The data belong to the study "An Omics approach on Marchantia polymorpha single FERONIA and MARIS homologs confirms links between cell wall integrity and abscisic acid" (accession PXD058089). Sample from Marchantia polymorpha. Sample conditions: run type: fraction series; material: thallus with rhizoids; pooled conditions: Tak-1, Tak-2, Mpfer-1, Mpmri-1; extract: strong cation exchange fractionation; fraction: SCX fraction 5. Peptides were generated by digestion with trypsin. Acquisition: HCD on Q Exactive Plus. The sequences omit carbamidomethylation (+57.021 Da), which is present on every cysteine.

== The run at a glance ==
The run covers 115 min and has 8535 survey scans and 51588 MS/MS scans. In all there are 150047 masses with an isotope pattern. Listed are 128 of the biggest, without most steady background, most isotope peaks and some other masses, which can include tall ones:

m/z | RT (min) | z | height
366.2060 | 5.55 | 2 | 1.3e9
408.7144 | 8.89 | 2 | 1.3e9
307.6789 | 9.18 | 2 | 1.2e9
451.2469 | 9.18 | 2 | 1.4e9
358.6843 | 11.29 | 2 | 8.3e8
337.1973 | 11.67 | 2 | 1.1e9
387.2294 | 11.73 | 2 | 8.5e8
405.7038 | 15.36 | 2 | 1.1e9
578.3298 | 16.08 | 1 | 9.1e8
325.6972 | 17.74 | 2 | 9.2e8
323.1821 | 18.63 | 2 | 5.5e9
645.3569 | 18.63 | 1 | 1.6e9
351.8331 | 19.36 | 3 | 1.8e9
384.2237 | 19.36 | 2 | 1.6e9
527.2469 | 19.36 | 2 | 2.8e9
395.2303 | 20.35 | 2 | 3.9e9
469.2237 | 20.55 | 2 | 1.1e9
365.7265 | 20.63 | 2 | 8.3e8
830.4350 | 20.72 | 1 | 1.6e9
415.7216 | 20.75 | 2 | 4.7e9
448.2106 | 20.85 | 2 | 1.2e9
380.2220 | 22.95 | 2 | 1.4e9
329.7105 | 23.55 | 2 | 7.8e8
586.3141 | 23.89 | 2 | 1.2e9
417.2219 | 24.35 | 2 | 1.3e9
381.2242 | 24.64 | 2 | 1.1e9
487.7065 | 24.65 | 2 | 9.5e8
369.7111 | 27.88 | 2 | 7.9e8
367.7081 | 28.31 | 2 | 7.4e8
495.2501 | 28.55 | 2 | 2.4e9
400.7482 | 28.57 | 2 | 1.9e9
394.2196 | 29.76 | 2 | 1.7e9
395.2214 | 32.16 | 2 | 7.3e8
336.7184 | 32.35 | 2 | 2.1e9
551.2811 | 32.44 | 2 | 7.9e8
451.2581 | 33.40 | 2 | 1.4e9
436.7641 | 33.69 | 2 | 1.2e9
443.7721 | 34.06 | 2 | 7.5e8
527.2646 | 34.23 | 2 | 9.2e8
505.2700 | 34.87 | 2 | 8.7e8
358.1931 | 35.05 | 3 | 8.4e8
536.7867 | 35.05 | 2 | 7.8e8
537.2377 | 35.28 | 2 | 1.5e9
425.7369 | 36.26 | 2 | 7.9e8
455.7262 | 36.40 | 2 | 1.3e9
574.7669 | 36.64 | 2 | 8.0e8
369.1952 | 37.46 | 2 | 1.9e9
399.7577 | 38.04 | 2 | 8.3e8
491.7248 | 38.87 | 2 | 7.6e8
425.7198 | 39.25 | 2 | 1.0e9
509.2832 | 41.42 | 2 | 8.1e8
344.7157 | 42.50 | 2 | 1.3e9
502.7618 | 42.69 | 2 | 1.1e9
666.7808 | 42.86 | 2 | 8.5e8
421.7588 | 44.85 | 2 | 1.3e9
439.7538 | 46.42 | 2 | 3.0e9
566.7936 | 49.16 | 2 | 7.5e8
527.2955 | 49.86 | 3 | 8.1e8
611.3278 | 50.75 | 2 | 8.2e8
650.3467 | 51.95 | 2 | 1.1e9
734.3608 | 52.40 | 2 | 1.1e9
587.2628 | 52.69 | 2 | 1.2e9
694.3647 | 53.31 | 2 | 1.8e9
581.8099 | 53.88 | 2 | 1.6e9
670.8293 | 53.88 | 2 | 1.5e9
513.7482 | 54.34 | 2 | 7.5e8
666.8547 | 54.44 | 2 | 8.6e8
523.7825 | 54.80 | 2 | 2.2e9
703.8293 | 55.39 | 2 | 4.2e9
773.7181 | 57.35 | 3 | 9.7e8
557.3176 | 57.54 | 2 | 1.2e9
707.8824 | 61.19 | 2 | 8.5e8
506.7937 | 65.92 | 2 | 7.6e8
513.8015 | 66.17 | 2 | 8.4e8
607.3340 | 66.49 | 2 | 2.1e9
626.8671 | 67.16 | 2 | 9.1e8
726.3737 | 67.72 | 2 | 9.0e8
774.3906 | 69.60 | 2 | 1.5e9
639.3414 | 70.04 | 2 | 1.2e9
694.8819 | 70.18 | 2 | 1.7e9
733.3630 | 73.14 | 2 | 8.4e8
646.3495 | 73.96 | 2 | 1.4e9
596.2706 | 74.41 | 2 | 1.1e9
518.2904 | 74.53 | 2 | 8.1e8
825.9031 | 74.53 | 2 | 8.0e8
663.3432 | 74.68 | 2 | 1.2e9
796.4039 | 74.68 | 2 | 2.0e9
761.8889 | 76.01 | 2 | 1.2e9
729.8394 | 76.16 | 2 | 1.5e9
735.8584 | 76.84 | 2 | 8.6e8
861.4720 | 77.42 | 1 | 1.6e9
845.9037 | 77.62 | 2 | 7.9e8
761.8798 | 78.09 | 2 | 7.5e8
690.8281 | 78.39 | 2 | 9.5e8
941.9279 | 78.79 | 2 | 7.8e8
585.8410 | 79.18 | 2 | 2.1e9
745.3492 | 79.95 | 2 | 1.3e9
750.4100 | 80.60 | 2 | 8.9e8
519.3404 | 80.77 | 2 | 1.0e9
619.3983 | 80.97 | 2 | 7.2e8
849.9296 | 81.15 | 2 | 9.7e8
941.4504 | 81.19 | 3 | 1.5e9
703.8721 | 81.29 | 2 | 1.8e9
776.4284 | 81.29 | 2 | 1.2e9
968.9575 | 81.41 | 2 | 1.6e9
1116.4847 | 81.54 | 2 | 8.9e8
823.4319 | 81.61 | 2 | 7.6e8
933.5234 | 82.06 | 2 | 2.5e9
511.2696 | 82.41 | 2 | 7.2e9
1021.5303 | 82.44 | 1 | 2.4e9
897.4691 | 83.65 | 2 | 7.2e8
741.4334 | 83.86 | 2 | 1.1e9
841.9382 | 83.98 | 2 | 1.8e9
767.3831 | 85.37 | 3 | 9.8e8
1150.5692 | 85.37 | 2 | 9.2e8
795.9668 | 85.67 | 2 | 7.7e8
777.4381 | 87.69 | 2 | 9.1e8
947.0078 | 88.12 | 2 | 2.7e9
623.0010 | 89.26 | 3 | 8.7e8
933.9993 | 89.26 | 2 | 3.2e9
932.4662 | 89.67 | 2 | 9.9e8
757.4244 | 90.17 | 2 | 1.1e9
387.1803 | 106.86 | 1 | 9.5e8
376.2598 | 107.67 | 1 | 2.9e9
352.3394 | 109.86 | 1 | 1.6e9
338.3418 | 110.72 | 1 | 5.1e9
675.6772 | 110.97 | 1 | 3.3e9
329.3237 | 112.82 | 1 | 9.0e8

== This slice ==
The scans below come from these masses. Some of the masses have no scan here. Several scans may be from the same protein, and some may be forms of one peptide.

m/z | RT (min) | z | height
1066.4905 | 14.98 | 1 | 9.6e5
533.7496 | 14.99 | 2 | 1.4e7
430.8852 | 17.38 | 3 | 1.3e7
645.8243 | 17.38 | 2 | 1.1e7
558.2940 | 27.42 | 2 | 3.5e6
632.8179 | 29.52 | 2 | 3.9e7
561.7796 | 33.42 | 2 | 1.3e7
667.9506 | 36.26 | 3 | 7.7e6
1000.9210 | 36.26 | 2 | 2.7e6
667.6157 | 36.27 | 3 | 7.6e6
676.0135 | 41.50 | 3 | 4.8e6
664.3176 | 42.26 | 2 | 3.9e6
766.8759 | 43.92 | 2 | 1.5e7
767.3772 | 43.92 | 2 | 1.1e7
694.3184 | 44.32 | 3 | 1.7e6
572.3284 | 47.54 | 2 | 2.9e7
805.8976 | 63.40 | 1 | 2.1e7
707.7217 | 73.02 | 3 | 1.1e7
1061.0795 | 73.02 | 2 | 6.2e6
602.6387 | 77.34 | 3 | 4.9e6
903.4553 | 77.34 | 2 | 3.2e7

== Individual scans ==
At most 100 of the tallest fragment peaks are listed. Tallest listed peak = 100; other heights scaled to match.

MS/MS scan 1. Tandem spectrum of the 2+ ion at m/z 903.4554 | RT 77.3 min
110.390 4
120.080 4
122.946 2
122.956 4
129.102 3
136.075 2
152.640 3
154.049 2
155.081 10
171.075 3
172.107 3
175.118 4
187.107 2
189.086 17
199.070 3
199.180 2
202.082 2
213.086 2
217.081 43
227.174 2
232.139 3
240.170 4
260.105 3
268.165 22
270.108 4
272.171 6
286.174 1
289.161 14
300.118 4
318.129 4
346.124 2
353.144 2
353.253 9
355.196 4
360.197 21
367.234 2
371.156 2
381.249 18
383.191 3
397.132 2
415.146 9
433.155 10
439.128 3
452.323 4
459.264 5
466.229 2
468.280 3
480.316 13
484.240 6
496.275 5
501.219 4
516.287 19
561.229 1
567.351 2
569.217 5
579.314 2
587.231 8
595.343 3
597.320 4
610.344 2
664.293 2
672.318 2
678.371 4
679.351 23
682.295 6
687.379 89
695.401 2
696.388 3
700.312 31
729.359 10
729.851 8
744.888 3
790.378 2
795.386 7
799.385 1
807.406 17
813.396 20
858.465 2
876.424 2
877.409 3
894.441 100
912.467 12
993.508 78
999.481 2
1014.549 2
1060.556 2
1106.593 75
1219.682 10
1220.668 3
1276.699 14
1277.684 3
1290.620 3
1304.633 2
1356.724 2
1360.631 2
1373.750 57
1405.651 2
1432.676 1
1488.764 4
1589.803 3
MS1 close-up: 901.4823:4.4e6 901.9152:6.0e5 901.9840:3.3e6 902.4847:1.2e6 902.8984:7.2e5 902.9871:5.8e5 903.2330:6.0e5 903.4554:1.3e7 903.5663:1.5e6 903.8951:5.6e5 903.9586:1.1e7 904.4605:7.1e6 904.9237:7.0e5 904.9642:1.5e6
Identified fragments:
136.075  Imm-Y
155.081  int PG
175.118  y1
187.107  int VS
189.086  a2
199.070  b2-H2O
199.180  int LL-CO
213.086  int DP
217.081  b2
227.174  int LL
232.139  y2
268.165  int PGL
270.108  int DPG
289.161  y3
300.118  b3-H2O
318.129  b3
346.124  int ETD
360.197  y4
371.156  int TDPG
381.249  int PGLL
383.191  int DPGL
415.146  b4-H2O
433.155  b4
459.264  y5
480.316  int PGLLV
516.287  y6
567.351  int PGLLVS
569.217  b6-H2O
587.231  b6
610.344  y12++
672.318  a7
678.371  y14-H2O++
679.351  y7
682.295  b7-H2O
687.379  y14++
700.312  b7
744.888  y15++
790.378  y8-NH3
795.386  b8-H2O
807.406  y8
813.396  b8
876.424  y9-H2O
877.409  y9-NH3
894.441  y9
912.467  b9
993.508  y10
1106.593  y11
1219.682  y12
1276.699  y13
1290.620  b12
1356.724  y14-NH3
1373.750  y14
1488.764  y15
Best match: SETDPGLLVSQYGVAGGR 0.99

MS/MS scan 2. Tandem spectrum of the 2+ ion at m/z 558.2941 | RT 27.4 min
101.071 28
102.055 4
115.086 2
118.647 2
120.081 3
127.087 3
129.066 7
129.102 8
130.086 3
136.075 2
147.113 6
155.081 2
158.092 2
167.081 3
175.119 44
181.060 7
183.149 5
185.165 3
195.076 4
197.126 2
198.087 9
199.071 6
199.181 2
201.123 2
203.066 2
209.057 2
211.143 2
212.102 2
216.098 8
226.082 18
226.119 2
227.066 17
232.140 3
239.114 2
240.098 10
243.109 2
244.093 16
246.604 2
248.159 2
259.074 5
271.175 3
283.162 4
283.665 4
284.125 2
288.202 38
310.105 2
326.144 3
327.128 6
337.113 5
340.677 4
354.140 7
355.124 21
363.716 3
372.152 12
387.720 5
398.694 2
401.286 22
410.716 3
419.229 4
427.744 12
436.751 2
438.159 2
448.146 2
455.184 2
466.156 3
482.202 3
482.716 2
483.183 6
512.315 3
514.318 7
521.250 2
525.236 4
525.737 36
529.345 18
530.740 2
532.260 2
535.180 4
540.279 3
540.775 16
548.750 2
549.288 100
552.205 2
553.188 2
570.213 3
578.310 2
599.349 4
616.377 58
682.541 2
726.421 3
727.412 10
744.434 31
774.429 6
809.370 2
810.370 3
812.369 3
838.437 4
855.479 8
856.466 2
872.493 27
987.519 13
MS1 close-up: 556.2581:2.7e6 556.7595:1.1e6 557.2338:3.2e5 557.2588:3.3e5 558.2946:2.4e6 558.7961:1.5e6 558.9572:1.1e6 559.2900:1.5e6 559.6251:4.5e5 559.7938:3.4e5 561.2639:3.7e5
Identified fragments:
101.071  a1
158.092  y1-NH3
175.119  y1
216.098  a2
226.082  b2-H2O
227.066  b2-NH3
244.093  b2
271.175  y2-NH3
288.202  y2
354.140  b3-H2O
355.124  b3-NH3
363.716  y6-H2O++
372.152  b3
401.286  y3
427.744  y7-H2O++
436.751  y7++
482.202  b4-H2O
483.183  b4-NH3
512.315  y4-NH3
529.345  y4
549.288  precursor-H2O++
570.213  b5-NH3
599.349  y5-NH3
616.377  y5
726.421  y6-H2O
727.412  y6-NH3
744.434  y6
810.370  b7-H2O
872.493  y7
987.519  y8
Best match: QDQQSQILR 0.99

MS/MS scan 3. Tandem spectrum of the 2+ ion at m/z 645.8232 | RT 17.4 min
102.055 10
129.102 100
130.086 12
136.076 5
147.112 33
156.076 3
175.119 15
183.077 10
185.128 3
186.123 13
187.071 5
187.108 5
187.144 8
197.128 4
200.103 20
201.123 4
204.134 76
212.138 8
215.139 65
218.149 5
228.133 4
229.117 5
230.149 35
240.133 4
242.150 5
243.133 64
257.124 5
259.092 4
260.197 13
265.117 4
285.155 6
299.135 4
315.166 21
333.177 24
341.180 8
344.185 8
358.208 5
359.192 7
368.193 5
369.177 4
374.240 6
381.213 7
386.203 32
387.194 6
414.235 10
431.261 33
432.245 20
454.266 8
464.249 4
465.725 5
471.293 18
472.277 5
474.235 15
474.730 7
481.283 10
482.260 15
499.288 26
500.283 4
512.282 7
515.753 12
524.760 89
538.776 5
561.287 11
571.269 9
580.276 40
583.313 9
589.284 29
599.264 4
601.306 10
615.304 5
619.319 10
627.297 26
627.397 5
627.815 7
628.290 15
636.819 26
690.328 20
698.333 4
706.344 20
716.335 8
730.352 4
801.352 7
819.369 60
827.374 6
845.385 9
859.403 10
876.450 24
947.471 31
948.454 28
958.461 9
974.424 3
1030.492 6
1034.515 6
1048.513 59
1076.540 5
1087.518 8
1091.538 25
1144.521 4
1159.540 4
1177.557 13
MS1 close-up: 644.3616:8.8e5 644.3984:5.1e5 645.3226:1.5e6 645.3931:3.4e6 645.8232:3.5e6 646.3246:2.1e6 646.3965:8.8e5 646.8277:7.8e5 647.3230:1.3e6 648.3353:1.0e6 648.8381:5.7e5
Identified fragments:
102.055  Imm-E
129.102  y1-H2O
130.086  y1-NH3
147.112  y1
186.123  y2-H2O
187.071  int EG
187.108  y2-NH3
201.123  int EV-CO
204.134  y2
212.138  int TK-H2O
215.139  a2
229.117  int EV
230.149  int TK
243.133  b2
259.092  int EE
315.166  y3-H2O
333.177  y3
341.180  int ETK-H2O
344.185  b3
359.192  int ETK
414.235  y4-H2O
432.245  y4
454.266  b4-H2O
465.725  y8-NH3++
472.277  b4
474.235  y8++
515.753  y9-H2O++
524.760  y9++
561.287  y5
580.276  y10-H2O++
583.313  b5-H2O
589.284  y10++
636.819  precursor-H2O++
690.328  y6
730.352  b6
801.352  y7-H2O
819.369  y7
859.403  b7
947.471  y8
958.461  b8
1030.492  y9-H2O
1048.513  y9
1087.518  b9
1144.521  b10
1159.540  y10-H2O
1177.557  y10
Best match: IETKEEEVEGK 0.99

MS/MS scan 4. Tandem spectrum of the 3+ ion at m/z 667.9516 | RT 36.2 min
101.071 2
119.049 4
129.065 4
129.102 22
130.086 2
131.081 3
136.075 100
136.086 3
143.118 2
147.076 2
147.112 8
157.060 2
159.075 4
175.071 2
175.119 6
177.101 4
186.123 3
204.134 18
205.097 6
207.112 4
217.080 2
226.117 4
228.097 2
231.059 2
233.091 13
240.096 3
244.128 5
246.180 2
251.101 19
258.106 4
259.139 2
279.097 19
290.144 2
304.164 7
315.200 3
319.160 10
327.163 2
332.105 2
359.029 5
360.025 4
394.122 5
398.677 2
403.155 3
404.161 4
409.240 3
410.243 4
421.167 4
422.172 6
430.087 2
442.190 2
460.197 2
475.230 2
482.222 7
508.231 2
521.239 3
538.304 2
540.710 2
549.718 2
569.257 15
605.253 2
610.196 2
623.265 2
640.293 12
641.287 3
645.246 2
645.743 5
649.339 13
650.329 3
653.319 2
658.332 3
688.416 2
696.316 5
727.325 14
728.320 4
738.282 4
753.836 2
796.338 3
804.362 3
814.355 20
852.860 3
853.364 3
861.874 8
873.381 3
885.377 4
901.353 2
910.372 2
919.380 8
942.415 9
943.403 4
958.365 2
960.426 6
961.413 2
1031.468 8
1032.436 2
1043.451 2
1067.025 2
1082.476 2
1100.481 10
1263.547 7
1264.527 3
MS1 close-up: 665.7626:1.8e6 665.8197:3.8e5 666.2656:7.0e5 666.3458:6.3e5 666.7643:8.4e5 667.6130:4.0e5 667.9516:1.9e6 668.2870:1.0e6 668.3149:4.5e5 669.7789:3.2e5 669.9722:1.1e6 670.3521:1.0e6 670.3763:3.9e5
Identified fragments:
101.071  int GA-CO
129.065  int GA
129.102  y1-H2O
130.086  y1-NH3
131.081  int GT-CO
136.075  Imm-Y
147.076  int SS-CO
147.112  y1
157.060  int SS-H2O
159.075  int GT
175.071  int SS
186.123  y2-H2O
204.134  y2
217.080  int DT
231.059  int DD
244.128  int DK
251.101  a2
279.097  b2
319.160  y3
332.105  int DDT
394.122  b3
398.677  y8-H2O++
482.222  y4
549.718  b10-H2O++
569.257  y5
610.196  b5
623.265  y6-NH3
640.293  y6
696.316  y14++
727.325  y7
738.282  b6
753.836  y15++
796.338  y8-H2O
804.362  y16++
814.355  y8
852.860  y17-H2O++
853.364  y17-NH3++
861.874  y17++
901.353  b7
910.372  y18-H2O++
919.380  y18++
942.415  y10
958.365  b8
1043.451  y11
1082.476  y12-H2O
1100.481  y12
1263.547  y13
Best match: YDDTDKYGTGASSASYDGK with an M+1 precursor 0.99

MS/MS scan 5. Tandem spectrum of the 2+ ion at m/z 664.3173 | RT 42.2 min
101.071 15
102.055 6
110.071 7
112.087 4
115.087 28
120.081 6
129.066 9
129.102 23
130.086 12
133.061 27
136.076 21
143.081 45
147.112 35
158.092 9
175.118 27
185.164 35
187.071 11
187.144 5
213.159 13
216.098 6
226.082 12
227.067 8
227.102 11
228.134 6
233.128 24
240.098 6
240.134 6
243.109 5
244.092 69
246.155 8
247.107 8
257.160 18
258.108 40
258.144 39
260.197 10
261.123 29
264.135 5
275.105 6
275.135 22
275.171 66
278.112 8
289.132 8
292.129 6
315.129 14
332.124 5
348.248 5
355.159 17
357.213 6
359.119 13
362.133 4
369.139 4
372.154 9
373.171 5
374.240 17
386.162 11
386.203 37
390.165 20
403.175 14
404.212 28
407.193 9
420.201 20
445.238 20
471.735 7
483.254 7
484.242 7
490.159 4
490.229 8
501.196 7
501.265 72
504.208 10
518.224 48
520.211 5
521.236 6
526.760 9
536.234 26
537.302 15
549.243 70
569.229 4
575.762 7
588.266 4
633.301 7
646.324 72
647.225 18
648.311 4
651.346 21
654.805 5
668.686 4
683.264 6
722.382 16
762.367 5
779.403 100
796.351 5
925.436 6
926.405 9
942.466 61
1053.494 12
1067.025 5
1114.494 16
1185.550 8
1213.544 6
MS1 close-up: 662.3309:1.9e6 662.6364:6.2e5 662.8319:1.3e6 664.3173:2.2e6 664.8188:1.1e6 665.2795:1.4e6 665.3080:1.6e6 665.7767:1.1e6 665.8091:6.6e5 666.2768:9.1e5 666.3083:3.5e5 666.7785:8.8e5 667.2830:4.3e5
Identified fragments:
101.071  Imm-Q
115.087  a2
129.102  y1-H2O
130.086  y1-NH3
136.076  Imm-Y
143.081  b2
147.112  y1
240.098  b3-H2O
243.109  int GAN
258.108  b3
260.197  y2
292.129  int YGA
315.129  int ADQ
357.213  y3-NH3
369.139  b4-NH3
374.240  y3
386.162  b4
471.735  y8++
537.302  y4
651.346  y5
722.382  y6
779.403  y7
925.436  y8-NH3
942.466  y8
1053.494  y9-NH3
1185.550  y10
Best match: AADQYGANYNIK 0.99

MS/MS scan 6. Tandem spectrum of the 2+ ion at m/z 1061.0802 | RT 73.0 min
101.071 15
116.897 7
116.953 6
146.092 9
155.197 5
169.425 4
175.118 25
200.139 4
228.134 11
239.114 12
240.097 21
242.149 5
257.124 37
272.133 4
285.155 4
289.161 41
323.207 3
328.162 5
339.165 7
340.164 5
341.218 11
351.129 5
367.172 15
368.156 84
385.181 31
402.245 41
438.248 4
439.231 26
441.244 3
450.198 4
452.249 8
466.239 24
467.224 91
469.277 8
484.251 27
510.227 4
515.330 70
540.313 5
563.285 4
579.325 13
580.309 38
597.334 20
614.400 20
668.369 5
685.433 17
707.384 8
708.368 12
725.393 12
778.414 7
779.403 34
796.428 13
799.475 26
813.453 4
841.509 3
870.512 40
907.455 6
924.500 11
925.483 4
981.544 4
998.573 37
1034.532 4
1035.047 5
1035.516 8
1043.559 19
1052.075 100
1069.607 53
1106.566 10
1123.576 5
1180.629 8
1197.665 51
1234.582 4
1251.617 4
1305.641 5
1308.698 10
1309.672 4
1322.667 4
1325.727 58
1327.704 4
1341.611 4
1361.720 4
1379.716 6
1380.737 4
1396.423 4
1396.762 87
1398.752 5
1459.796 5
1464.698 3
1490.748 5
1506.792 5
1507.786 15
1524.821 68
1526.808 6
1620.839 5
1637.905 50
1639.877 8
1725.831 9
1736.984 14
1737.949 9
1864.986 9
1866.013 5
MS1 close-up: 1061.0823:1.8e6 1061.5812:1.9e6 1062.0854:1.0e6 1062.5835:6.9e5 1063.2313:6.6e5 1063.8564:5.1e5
Identified fragments:
101.071  a1
175.118  y1
200.139  int QV-CO
228.134  int QV
239.114  b2-H2O
240.097  b2-NH3
242.149  int LQ
257.124  b2
272.133  y2-NH3
285.155  int NAV
289.161  y2
328.162  int QAQ
341.218  int QVL
367.172  b3-H2O
368.156  b3-NH3
385.181  b3
402.245  y3
441.244  int LQAQ
466.239  b4-H2O
467.224  b4-NH3
469.277  int QQVL
484.251  b4
515.330  y4
579.325  b5-H2O
580.309  b5-NH3
597.334  b5
614.400  y5
685.433  y6
707.384  b6-H2O
708.368  b6-NH3
725.393  b6
778.414  b7-H2O
779.403  b7-NH3
796.428  b7
799.475  y7
870.512  y8
907.455  b8-NH3
981.544  y9-NH3
998.573  y9
1034.532  b9-H2O
1035.516  b9-NH3
1052.075  precursor-H2O++
1069.607  y10
1106.566  b10-NH3
1123.576  b10
1197.665  y11
1305.641  b12-NH3
1308.698  y12-NH3
1322.667  b12
1325.727  y12
1396.762  y13
1524.821  y14
1637.905  y15
1736.984  y16
Best match: QQQVLQAQQAQANAVLLNR 0.99

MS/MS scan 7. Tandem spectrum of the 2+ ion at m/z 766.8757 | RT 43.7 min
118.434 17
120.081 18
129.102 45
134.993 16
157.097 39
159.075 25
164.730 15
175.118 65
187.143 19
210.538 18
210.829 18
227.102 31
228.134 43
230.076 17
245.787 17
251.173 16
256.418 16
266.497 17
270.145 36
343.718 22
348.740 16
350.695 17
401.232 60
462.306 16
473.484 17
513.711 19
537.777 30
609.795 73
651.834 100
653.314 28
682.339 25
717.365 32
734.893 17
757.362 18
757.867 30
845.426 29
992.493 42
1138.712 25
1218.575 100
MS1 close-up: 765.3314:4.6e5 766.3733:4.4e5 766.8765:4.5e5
Identified fragments:
120.081  Imm-F
129.102  a2
157.097  b2
159.075  int AS
175.118  y1
227.102  int PE
228.134  b3
609.795  y12++
653.314  y13++
717.365  y8
757.867  precursor-H2O++
845.426  y9
992.493  y10
1218.575  y12
Best match: GVASPEFQAQGAAGSR 0.90

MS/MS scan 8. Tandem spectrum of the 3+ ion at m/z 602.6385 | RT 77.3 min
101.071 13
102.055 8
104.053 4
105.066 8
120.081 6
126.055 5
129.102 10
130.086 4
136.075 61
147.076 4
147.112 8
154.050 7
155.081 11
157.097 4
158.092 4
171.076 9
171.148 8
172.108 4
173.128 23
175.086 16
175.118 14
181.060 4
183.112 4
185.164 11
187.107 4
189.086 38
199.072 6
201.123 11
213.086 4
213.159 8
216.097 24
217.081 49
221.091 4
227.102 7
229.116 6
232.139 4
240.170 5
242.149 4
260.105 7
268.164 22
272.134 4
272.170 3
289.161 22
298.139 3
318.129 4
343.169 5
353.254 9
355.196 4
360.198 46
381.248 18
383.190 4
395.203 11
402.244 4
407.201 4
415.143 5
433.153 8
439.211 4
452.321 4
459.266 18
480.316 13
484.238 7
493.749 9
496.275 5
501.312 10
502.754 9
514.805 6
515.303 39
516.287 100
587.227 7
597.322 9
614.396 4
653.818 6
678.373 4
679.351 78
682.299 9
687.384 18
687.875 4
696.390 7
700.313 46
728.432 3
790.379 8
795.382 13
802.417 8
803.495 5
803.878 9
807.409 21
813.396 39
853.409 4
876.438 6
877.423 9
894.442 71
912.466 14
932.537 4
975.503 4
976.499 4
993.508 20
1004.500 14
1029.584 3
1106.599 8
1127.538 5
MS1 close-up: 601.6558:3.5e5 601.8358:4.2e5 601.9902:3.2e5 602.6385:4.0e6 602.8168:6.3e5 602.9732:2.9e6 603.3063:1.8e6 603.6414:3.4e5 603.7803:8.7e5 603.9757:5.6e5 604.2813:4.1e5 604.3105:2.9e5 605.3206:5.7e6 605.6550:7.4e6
The same neutral mass as scan 1, at another charge and at about the same time. The peaks in common include scan 1's y5, y6, y7, y8, y9, y10, y11 and y14++.
Identified fragments:
101.071  Imm-Q
102.055  Imm-E
129.102  int GV-CO
136.075  Imm-Y
155.081  int PG
157.097  int GV
158.092  y1-NH3
175.118  y1
185.164  int LV-CO
187.107  int VS
189.086  a2
199.072  b2-H2O
213.086  int DP
213.159  int LV
216.097  int SQ
217.081  b2
221.091  int YG
232.139  y2
268.164  int PGL
272.134  y3-NH3
289.161  y3
318.129  b3
343.169  y4-NH3
360.198  y4
381.248  int PGLL
383.190  int DPGL
415.143  b4-H2O
433.153  b4
439.211  y9-NH3++
459.266  y5
480.316  int PGLLV
516.287  y6
587.227  b6
678.373  y14-H2O++
679.351  y7
682.299  b7-H2O
687.384  y14++
700.313  b7
790.379  y8-NH3
795.382  b8-H2O
807.409  y8
813.396  b8
876.438  y9-H2O
894.442  y9
912.466  b9
975.503  y10-H2O
976.499  y10-H2O M+1
993.508  y10
1106.599  y11
Best match: SETDPGLLVSQYGVAGGR 0.99

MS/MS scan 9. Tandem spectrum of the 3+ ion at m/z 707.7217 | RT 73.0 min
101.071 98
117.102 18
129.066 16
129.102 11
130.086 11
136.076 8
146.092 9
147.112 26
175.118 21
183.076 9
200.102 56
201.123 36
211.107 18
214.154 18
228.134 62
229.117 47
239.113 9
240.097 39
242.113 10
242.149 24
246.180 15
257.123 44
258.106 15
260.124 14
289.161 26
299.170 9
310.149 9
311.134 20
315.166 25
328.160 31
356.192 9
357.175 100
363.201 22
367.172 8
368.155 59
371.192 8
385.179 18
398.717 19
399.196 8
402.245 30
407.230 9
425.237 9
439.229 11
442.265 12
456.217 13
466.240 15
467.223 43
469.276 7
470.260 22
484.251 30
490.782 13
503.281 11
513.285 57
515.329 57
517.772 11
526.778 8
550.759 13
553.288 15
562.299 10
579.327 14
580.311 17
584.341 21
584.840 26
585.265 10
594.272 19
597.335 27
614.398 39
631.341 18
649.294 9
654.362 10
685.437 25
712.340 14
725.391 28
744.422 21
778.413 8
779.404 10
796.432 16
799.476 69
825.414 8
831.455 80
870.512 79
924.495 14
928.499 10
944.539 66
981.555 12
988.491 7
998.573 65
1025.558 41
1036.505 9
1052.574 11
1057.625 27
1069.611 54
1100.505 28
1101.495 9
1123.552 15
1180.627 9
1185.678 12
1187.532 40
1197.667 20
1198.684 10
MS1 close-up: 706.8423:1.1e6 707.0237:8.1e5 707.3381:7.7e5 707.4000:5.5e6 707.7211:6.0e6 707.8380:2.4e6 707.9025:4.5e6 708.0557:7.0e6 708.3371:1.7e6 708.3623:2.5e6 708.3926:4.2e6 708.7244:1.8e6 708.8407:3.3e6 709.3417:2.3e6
Same neutral mass as scan 6, at another charge and at about the same time. Recurring here: that scan's y4, y5, y6, y7, y8, y9, y10 and y11.
Identified fragments:
101.071  a1
175.118  y1
200.102  int QA
214.154  int LQ-CO
228.134  int QV
239.113  b2-H2O
240.097  b2-NH3
242.149  int LQ
257.123  b2
289.161  y2
328.160  int QAQ
356.192  int QQV
367.172  b3-H2O
368.155  b3-NH3
385.179  b3
399.196  int AQQA
402.245  y3
456.217  int QAQQ
466.240  b4-H2O
467.223  b4-NH3
469.276  int QQVL
484.251  b4
515.329  y4
579.327  b5-H2O
580.311  b5-NH3
597.335  b5
614.398  y5
685.437  y6
725.391  b6
778.413  b7-H2O
779.404  b7-NH3
796.432  b7
799.476  y7
870.512  y8
924.495  b8
981.555  y9-NH3
998.573  y9
1052.574  y10-NH3
1069.611  y10
1180.627  y11-NH3
1197.667  y11
Best match: QQQVLQAQQAQANAVLLNR 0.99

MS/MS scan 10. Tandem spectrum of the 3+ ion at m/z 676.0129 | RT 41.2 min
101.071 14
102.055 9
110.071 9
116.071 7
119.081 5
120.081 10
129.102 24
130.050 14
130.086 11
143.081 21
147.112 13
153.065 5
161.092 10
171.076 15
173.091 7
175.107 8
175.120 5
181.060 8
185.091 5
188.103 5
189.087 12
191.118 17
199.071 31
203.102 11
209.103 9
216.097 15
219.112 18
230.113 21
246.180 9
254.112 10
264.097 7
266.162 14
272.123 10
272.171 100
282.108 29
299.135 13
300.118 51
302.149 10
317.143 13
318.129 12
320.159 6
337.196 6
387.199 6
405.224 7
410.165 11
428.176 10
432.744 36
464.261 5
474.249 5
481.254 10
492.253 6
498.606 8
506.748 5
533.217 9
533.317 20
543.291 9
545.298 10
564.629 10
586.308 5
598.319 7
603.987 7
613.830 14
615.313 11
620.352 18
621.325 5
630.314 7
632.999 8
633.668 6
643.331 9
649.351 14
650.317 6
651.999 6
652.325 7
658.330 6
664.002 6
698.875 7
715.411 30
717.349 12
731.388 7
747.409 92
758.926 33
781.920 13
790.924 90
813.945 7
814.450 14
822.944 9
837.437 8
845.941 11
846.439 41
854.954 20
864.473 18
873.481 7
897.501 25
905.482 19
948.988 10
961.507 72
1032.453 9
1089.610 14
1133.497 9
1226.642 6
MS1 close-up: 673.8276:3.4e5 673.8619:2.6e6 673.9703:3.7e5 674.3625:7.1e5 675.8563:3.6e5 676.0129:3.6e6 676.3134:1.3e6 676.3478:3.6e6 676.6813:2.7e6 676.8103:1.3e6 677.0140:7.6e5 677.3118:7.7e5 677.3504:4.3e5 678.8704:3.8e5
Identified fragments:
101.071  Imm-Q
102.055  a1
110.071  Imm-H
129.102  y1-H2O
130.050  b1
130.086  y1-NH3
147.112  y1
185.091  int SP
188.103  int QS-CO
189.087  a2
199.071  b2-H2O
209.103  int AH
216.097  int QS
230.113  int TQ
246.180  y2
266.162  int HK
299.135  int STQ-H2O
300.118  b3-H2O
317.143  int STQ
318.129  b3
337.196  int AHK
405.224  int PVAH
428.176  b4-H2O
464.261  int HKPT
481.254  y8++
533.217  b5
533.317  int PVAHK
545.298  y9++
603.987  y16+++
613.830  y10++
632.999  y17+++
649.351  y11++
650.317  y5
698.875  y12++
715.411  y13-CH4SO++
747.409  y13++
758.926  y14-CH4SO++
781.920  y14-H2O++
790.924  y14++
845.941  y15-H2O++
846.439  y7-H2O
854.954  y15++
873.481  y16-CH4SO++
897.501  y8-CH4SO
905.482  y16++
948.988  y17++
961.507  y8
1089.610  y9
1226.642  y10
Best match: (ac)-SSTQSPVAHKPTIM(ox)EQVK 0.99
Probable second peptide in the scan: AFTADESSGVDPR, 2+, precursor 676.31. Ions: y1 175.120, b2 219.112, y2 272.171, b3 320.159, y3 387.199, y5 543.291, y7 717.349, y10 1032.453, y11 1133.497

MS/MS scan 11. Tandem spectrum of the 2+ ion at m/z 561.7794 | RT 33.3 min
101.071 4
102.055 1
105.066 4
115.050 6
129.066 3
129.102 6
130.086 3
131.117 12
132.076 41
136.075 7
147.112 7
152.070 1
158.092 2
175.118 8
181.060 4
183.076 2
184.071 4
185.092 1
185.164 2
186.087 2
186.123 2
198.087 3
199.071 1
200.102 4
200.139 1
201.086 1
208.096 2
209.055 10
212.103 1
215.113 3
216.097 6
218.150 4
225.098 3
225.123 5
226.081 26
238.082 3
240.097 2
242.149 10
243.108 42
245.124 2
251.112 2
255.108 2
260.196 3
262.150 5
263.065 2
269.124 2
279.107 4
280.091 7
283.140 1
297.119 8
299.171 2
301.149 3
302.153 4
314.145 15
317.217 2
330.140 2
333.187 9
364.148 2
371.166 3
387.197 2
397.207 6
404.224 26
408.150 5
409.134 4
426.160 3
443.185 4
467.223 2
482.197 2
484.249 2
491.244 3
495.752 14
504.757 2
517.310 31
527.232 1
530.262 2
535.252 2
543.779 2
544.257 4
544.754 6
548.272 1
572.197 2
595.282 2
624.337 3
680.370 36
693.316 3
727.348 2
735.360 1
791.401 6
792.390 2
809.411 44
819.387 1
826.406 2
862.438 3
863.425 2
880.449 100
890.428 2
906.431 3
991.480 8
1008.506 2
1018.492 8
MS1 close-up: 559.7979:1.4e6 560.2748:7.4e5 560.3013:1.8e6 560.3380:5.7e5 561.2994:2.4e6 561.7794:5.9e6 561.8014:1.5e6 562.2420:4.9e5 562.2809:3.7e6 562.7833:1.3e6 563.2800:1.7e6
Identified fragments:
101.071  Imm-Q
102.055  Imm-E
136.075  Imm-Y
158.092  y1-NH3
175.118  y1
183.076  int AE-H2O
200.102  int QA
201.086  int AE
215.113  a2
225.098  b2-H2O
226.081  b2-NH3
243.108  b2
245.124  y2-NH3
262.150  y2
297.119  b3-NH3
314.145  b3
333.187  y3
364.148  int AEY
387.197  y4-NH3
404.224  y4
426.160  b4-NH3
443.185  b4
495.752  y9-H2O++
504.757  y9++
517.310  y5
680.370  y6
791.401  y7-H2O
792.390  y7-NH3
809.411  y7
862.438  y8-H2O
863.425  y8-NH3
880.449  y8
991.480  y9-NH3
1008.506  y9
Best match: NQAEYLAASR 0.99

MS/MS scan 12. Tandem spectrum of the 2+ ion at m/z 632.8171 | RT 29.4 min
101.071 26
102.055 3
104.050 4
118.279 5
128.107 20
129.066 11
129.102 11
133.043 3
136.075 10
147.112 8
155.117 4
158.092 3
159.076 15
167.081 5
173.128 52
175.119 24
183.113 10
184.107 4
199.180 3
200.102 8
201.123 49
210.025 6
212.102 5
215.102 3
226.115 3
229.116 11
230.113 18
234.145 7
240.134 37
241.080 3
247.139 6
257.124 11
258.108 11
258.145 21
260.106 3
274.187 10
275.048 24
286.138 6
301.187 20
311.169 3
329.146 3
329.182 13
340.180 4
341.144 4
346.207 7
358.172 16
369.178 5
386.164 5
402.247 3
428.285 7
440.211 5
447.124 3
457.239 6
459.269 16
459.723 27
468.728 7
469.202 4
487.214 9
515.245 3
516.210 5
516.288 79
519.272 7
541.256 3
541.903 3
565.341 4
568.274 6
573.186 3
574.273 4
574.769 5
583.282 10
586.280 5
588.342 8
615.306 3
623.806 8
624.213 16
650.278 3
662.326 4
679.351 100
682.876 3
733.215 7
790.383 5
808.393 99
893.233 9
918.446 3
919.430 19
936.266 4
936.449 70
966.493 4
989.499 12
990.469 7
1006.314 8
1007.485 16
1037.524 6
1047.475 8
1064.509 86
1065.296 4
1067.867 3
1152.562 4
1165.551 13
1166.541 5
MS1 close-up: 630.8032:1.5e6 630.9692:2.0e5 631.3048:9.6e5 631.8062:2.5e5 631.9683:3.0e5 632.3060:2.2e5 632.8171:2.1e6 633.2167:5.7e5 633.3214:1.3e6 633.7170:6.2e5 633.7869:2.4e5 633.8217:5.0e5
Identified fragments:
101.071  Imm-Q
102.055  Imm-E
129.066  int GA
136.075  Imm-Y
158.092  y1-NH3
159.076  int TG
173.128  a2
175.119  y1
183.113  b2-H2O
200.102  int AQ
201.123  b2
212.102  int TGA-H2O
230.113  int TGA
240.134  b3-H2O
257.124  int GAQ
258.108  int QE
258.145  b3
274.187  y2
301.187  a4
311.169  b4-H2O
329.146  int AQE
329.182  b4
340.180  y6++
358.172  int TGAQ
386.164  int GAQE
402.247  y3
440.211  b5-NH3
457.239  b5
459.269  y4
459.723  y8-H2O++
468.728  y8++
516.288  y5
568.274  b6-H2O
574.273  y11-H2O++
574.769  y11-NH3++
583.282  y11++
586.280  b6
623.806  precursor-H2O++
662.326  y6-NH3
679.351  y6
790.383  y7-H2O
808.393  y7
918.446  y8-H2O
919.430  y8-NH3
936.449  y8
990.469  y9-NH3
1007.485  y9
1047.475  y10-NH3
1064.509  y10
1165.551  y11
Best match: VTGAQEYGGQVR 0.99

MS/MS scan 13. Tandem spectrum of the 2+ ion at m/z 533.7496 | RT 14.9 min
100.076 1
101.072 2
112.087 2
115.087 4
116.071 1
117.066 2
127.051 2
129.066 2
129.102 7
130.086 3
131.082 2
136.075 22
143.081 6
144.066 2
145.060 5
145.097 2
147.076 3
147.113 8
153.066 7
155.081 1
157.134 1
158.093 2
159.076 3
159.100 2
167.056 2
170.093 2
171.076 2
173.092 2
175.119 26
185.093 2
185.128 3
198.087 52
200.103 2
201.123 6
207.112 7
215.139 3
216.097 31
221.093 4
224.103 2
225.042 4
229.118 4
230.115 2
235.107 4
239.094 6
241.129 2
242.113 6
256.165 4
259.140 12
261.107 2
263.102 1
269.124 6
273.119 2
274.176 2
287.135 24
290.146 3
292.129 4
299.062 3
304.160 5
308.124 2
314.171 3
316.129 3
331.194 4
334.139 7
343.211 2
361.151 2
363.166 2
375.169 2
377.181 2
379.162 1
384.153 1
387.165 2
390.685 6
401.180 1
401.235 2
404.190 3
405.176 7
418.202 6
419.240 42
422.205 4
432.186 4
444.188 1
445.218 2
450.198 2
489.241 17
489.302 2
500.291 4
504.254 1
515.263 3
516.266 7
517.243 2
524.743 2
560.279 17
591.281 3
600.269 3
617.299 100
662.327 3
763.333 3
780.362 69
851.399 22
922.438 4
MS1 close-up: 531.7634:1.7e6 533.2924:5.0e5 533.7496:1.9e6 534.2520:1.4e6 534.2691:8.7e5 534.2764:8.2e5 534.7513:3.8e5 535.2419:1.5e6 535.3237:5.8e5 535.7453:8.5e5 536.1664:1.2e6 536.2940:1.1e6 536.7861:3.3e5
Identified fragments:
101.072  Imm-Q
112.087  Imm-R-NH3
115.087  int AA-CO
117.066  a2
127.051  b2-H2O
129.066  int GA
131.082  int SA-CO
136.075  Imm-Y
143.081  int AA
145.060  b2
158.093  y1-NH3
159.076  int SA
175.119  y1
198.087  b3-H2O
200.103  int AQ
207.112  int AY-CO
216.097  b3
221.093  int YG
230.115  int SAA
235.107  int AY
259.140  a4
269.124  b4-H2O
273.119  y2-NH3
287.135  b4
290.146  y2
292.129  int AYG
363.166  int AAYG
390.685  y7++
401.180  y3-NH3
418.202  y3
422.205  a5
432.186  b5-H2O
450.198  b5
489.241  y4
524.743  precursor-H2O++
560.279  y5
600.269  y6-NH3
617.299  y6
763.333  y7-NH3
780.362  y7
851.399  y8
922.438  y9
Best match: GSAAYGAAQDR 0.99

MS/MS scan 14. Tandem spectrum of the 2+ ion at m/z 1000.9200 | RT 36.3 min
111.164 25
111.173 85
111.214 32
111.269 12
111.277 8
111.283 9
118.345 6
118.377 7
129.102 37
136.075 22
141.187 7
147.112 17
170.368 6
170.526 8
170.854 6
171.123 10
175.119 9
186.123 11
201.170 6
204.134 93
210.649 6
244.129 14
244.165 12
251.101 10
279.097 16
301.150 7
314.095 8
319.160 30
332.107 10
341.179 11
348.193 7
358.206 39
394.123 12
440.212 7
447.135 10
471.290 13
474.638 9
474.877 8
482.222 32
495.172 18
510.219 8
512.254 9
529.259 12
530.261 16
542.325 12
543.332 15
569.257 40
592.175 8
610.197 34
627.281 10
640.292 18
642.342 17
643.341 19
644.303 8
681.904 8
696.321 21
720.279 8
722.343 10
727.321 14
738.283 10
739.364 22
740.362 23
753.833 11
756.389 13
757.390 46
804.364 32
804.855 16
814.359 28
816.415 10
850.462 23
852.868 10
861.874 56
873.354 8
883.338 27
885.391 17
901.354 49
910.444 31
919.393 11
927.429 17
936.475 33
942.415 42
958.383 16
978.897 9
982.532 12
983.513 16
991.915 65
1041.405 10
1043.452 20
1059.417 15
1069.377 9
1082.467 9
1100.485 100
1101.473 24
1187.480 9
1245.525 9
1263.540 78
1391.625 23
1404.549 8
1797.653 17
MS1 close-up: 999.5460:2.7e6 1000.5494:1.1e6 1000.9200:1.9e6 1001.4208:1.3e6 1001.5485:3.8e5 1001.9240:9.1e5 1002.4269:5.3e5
Identified fragments:
129.102  y1-H2O
136.075  Imm-Y
147.112  y1
186.123  y2-H2O
204.134  y2
244.129  int DK
251.101  a2
279.097  b2
301.150  y3-H2O
314.095  int DDT-H2O
319.160  y3
332.107  int DDT
394.123  b3
447.135  int DDTD
482.222  y4
495.172  b4
569.257  y5
610.197  b5
640.292  y6
696.321  y14++
720.279  b6-H2O
727.321  y7
738.283  b6
753.833  y15++
804.364  y16++
814.359  y8
852.868  y17-H2O++
861.874  y17++
873.354  a7
883.338  b7-H2O
885.391  y9
901.354  b7
919.393  y18++
942.415  y10
958.383  b8
991.915  precursor-H2O++
1041.405  b9-H2O
1043.452  y11
1059.417  b9
1082.467  y12-H2O
1100.485  y12
1187.480  b11
1245.525  y13-H2O
1263.540  y13
1391.625  y14
Best match: YDDTDKYGTGASSASYDGK 0.99

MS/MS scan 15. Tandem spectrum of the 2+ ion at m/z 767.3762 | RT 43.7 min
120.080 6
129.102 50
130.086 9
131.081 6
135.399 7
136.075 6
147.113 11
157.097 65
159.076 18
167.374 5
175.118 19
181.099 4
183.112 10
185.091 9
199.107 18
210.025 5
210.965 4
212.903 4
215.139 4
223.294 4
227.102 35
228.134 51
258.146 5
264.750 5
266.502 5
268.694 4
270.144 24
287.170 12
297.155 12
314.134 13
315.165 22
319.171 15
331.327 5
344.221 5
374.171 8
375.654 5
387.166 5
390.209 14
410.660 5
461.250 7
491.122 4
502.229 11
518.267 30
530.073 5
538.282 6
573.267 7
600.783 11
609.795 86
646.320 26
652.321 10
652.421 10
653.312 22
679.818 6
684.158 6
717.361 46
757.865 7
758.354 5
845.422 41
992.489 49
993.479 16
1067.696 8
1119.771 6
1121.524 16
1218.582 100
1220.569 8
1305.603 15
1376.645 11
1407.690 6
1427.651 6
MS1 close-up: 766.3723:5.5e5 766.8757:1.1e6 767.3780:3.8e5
Identified fragments:
120.080  Imm-F
129.102  a2
131.081  int AS-CO
157.097  b2
159.076  int AS
175.118  y1
185.091  int SP
199.107  int PE-CO
227.102  int PE
228.134  b3
258.146  int VAS
287.170  a4
297.155  b4-H2O
314.134  int SPE
315.165  b4
319.171  y3
374.171  int PEF
390.209  y4
461.250  y5
502.229  int PEFQ
518.267  y6
573.267  int PEFQA
609.795  y12++
646.320  y7
653.312  y13++
679.818  y14-H2O++
717.361  y8
757.865  precursor-H2O++
758.354  precursor-NH3++
845.422  y9
992.489  y10
1121.524  y11
1218.582  y12
1305.603  y13
1376.645  y14
Best match: GVASPEFQAQGAAGSR with an M+1 precursor 0.99

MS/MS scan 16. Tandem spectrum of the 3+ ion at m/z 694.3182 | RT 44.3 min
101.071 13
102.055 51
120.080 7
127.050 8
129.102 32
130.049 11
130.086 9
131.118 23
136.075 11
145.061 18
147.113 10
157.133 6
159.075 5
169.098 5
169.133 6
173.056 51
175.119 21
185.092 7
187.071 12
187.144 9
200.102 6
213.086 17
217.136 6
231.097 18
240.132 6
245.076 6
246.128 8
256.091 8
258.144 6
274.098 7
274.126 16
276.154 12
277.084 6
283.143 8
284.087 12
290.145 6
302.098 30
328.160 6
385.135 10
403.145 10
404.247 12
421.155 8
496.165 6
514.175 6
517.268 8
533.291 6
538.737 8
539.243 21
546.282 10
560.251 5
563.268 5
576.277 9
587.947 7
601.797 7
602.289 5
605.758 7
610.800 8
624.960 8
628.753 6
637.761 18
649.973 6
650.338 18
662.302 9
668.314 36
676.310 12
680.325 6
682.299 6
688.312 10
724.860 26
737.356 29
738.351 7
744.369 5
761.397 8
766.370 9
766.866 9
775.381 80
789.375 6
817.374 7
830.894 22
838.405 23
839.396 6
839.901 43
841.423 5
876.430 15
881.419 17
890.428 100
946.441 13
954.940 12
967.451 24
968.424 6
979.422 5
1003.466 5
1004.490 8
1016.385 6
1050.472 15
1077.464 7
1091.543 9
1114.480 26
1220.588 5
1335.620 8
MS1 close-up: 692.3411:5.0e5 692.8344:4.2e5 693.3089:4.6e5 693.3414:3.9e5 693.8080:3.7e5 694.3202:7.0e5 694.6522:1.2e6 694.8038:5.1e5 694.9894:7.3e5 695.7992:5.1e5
Identified fragments:
102.055  Imm-E
129.102  y1-H2O
130.086  y1-NH3
145.061  a2
147.113  y1
159.075  int GE-CO
173.056  b2
187.071  int GE
213.086  int ET-H2O
231.097  int ET
245.076  int DE
258.144  y2-H2O
276.154  y2
284.087  b3-H2O
302.098  b3
385.135  b4-H2O
403.145  b4
404.247  y3
514.175  b5-H2O
533.291  y4
546.282  y9++
601.797  y10-H2O++
602.289  y10-NH3++
610.800  y10++
668.314  y11++
688.312  precursor-H2O+++
724.860  y12++
744.369  y6-NH3
761.397  y6
766.370  y13-H2O++
766.866  y13-NH3++
775.381  y13++
830.894  y14-H2O++
839.901  y14++
876.430  y7
881.419  y15-H2O++
890.428  y15++
946.441  y16-NH3++
954.940  y16++
1091.543  y9
1220.588  y10
1335.620  y11
Best match: DGETETLDESKDEVEKEK 0.99
Probable second peptide in the scan: LCM(ox)ETGYNLDR, 2+, precursor 694.30. Ions: y1 175.119, y2 290.145, b3 421.155, y4 517.268, y6 737.356, y7 838.405, y8 967.451, y9 1114.480

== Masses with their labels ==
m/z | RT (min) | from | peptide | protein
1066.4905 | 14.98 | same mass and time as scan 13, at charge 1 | GSAAYGAAQDR | EF-hand domain-containing protein (A0A176WD80)
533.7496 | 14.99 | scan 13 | GSAAYGAAQDR | EF-hand domain-containing protein (A0A176WD80)
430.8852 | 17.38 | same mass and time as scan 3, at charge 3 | IETKEEEVEGK | EF-hand domain-containing protein (A0A176WD80)
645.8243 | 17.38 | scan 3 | IETKEEEVEGK | EF-hand domain-containing protein (A0A176WD80)
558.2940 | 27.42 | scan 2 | QDQQSQILR | EF-hand domain-containing protein (A0A176WD80)
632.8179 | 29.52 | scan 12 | VTGAQEYGGQVR | EF-hand domain-containing protein (A0A176WD80)
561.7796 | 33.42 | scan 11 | NQAEYLAASR | EF-hand domain-containing protein (A0A176WD80)
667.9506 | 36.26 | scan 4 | YDDTDKYGTGASSASYDGK with an M+1 precursor | EF-hand domain-containing protein (A0A176WD80)
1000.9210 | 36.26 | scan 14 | YDDTDKYGTGASSASYDGK | EF-hand domain-containing protein (A0A176WD80)
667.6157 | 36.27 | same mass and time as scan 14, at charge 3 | YDDTDKYGTGASSASYDGK | EF-hand domain-containing protein (A0A176WD80)
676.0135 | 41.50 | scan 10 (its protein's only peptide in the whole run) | (ac)-SSTQSPVAHKPTIM(ox)EQVK | Uncharacterized protein (A0A176WF20) (rests on one peptide)
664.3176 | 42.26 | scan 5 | AADQYGANYNIK | EF-hand domain-containing protein (A0A176WD80)
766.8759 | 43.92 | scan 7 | GVASPEFQAQGAAGSR | EF-hand domain-containing protein (A0A176WD80)
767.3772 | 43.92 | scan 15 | GVASPEFQAQGAAGSR with an M+1 precursor | EF-hand domain-containing protein (A0A176WD80)
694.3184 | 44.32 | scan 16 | DGETETLDESKDEVEKEK | EF-hand domain-containing protein (A0A176WD80)
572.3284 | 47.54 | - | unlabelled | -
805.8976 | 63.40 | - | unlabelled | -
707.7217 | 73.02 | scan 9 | QQQVLQAQQAQANAVLLNR | EF-hand domain-containing protein (A0A176WD80)
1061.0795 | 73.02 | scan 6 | QQQVLQAQQAQANAVLLNR | EF-hand domain-containing protein (A0A176WD80)
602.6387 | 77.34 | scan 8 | SETDPGLLVSQYGVAGGR | EF-hand domain-containing protein (A0A176WD80)
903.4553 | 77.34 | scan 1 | SETDPGLLVSQYGVAGGR | EF-hand domain-containing protein (A0A176WD80)

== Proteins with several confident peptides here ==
- Scans 1, 2, 3, 4, 5, 6, 7, 8, 9, 11, 12, 13, 14, 15 and 16: 11 peptides of EF-hand domain-containing protein (AXG93_4201s1330, A0A176WD80). These scans cover residues 197-223, 252-270, 287-298, 359-386, 399-408, 414-425, 437-454, 906-923 and 933-943 of its 1302 residues.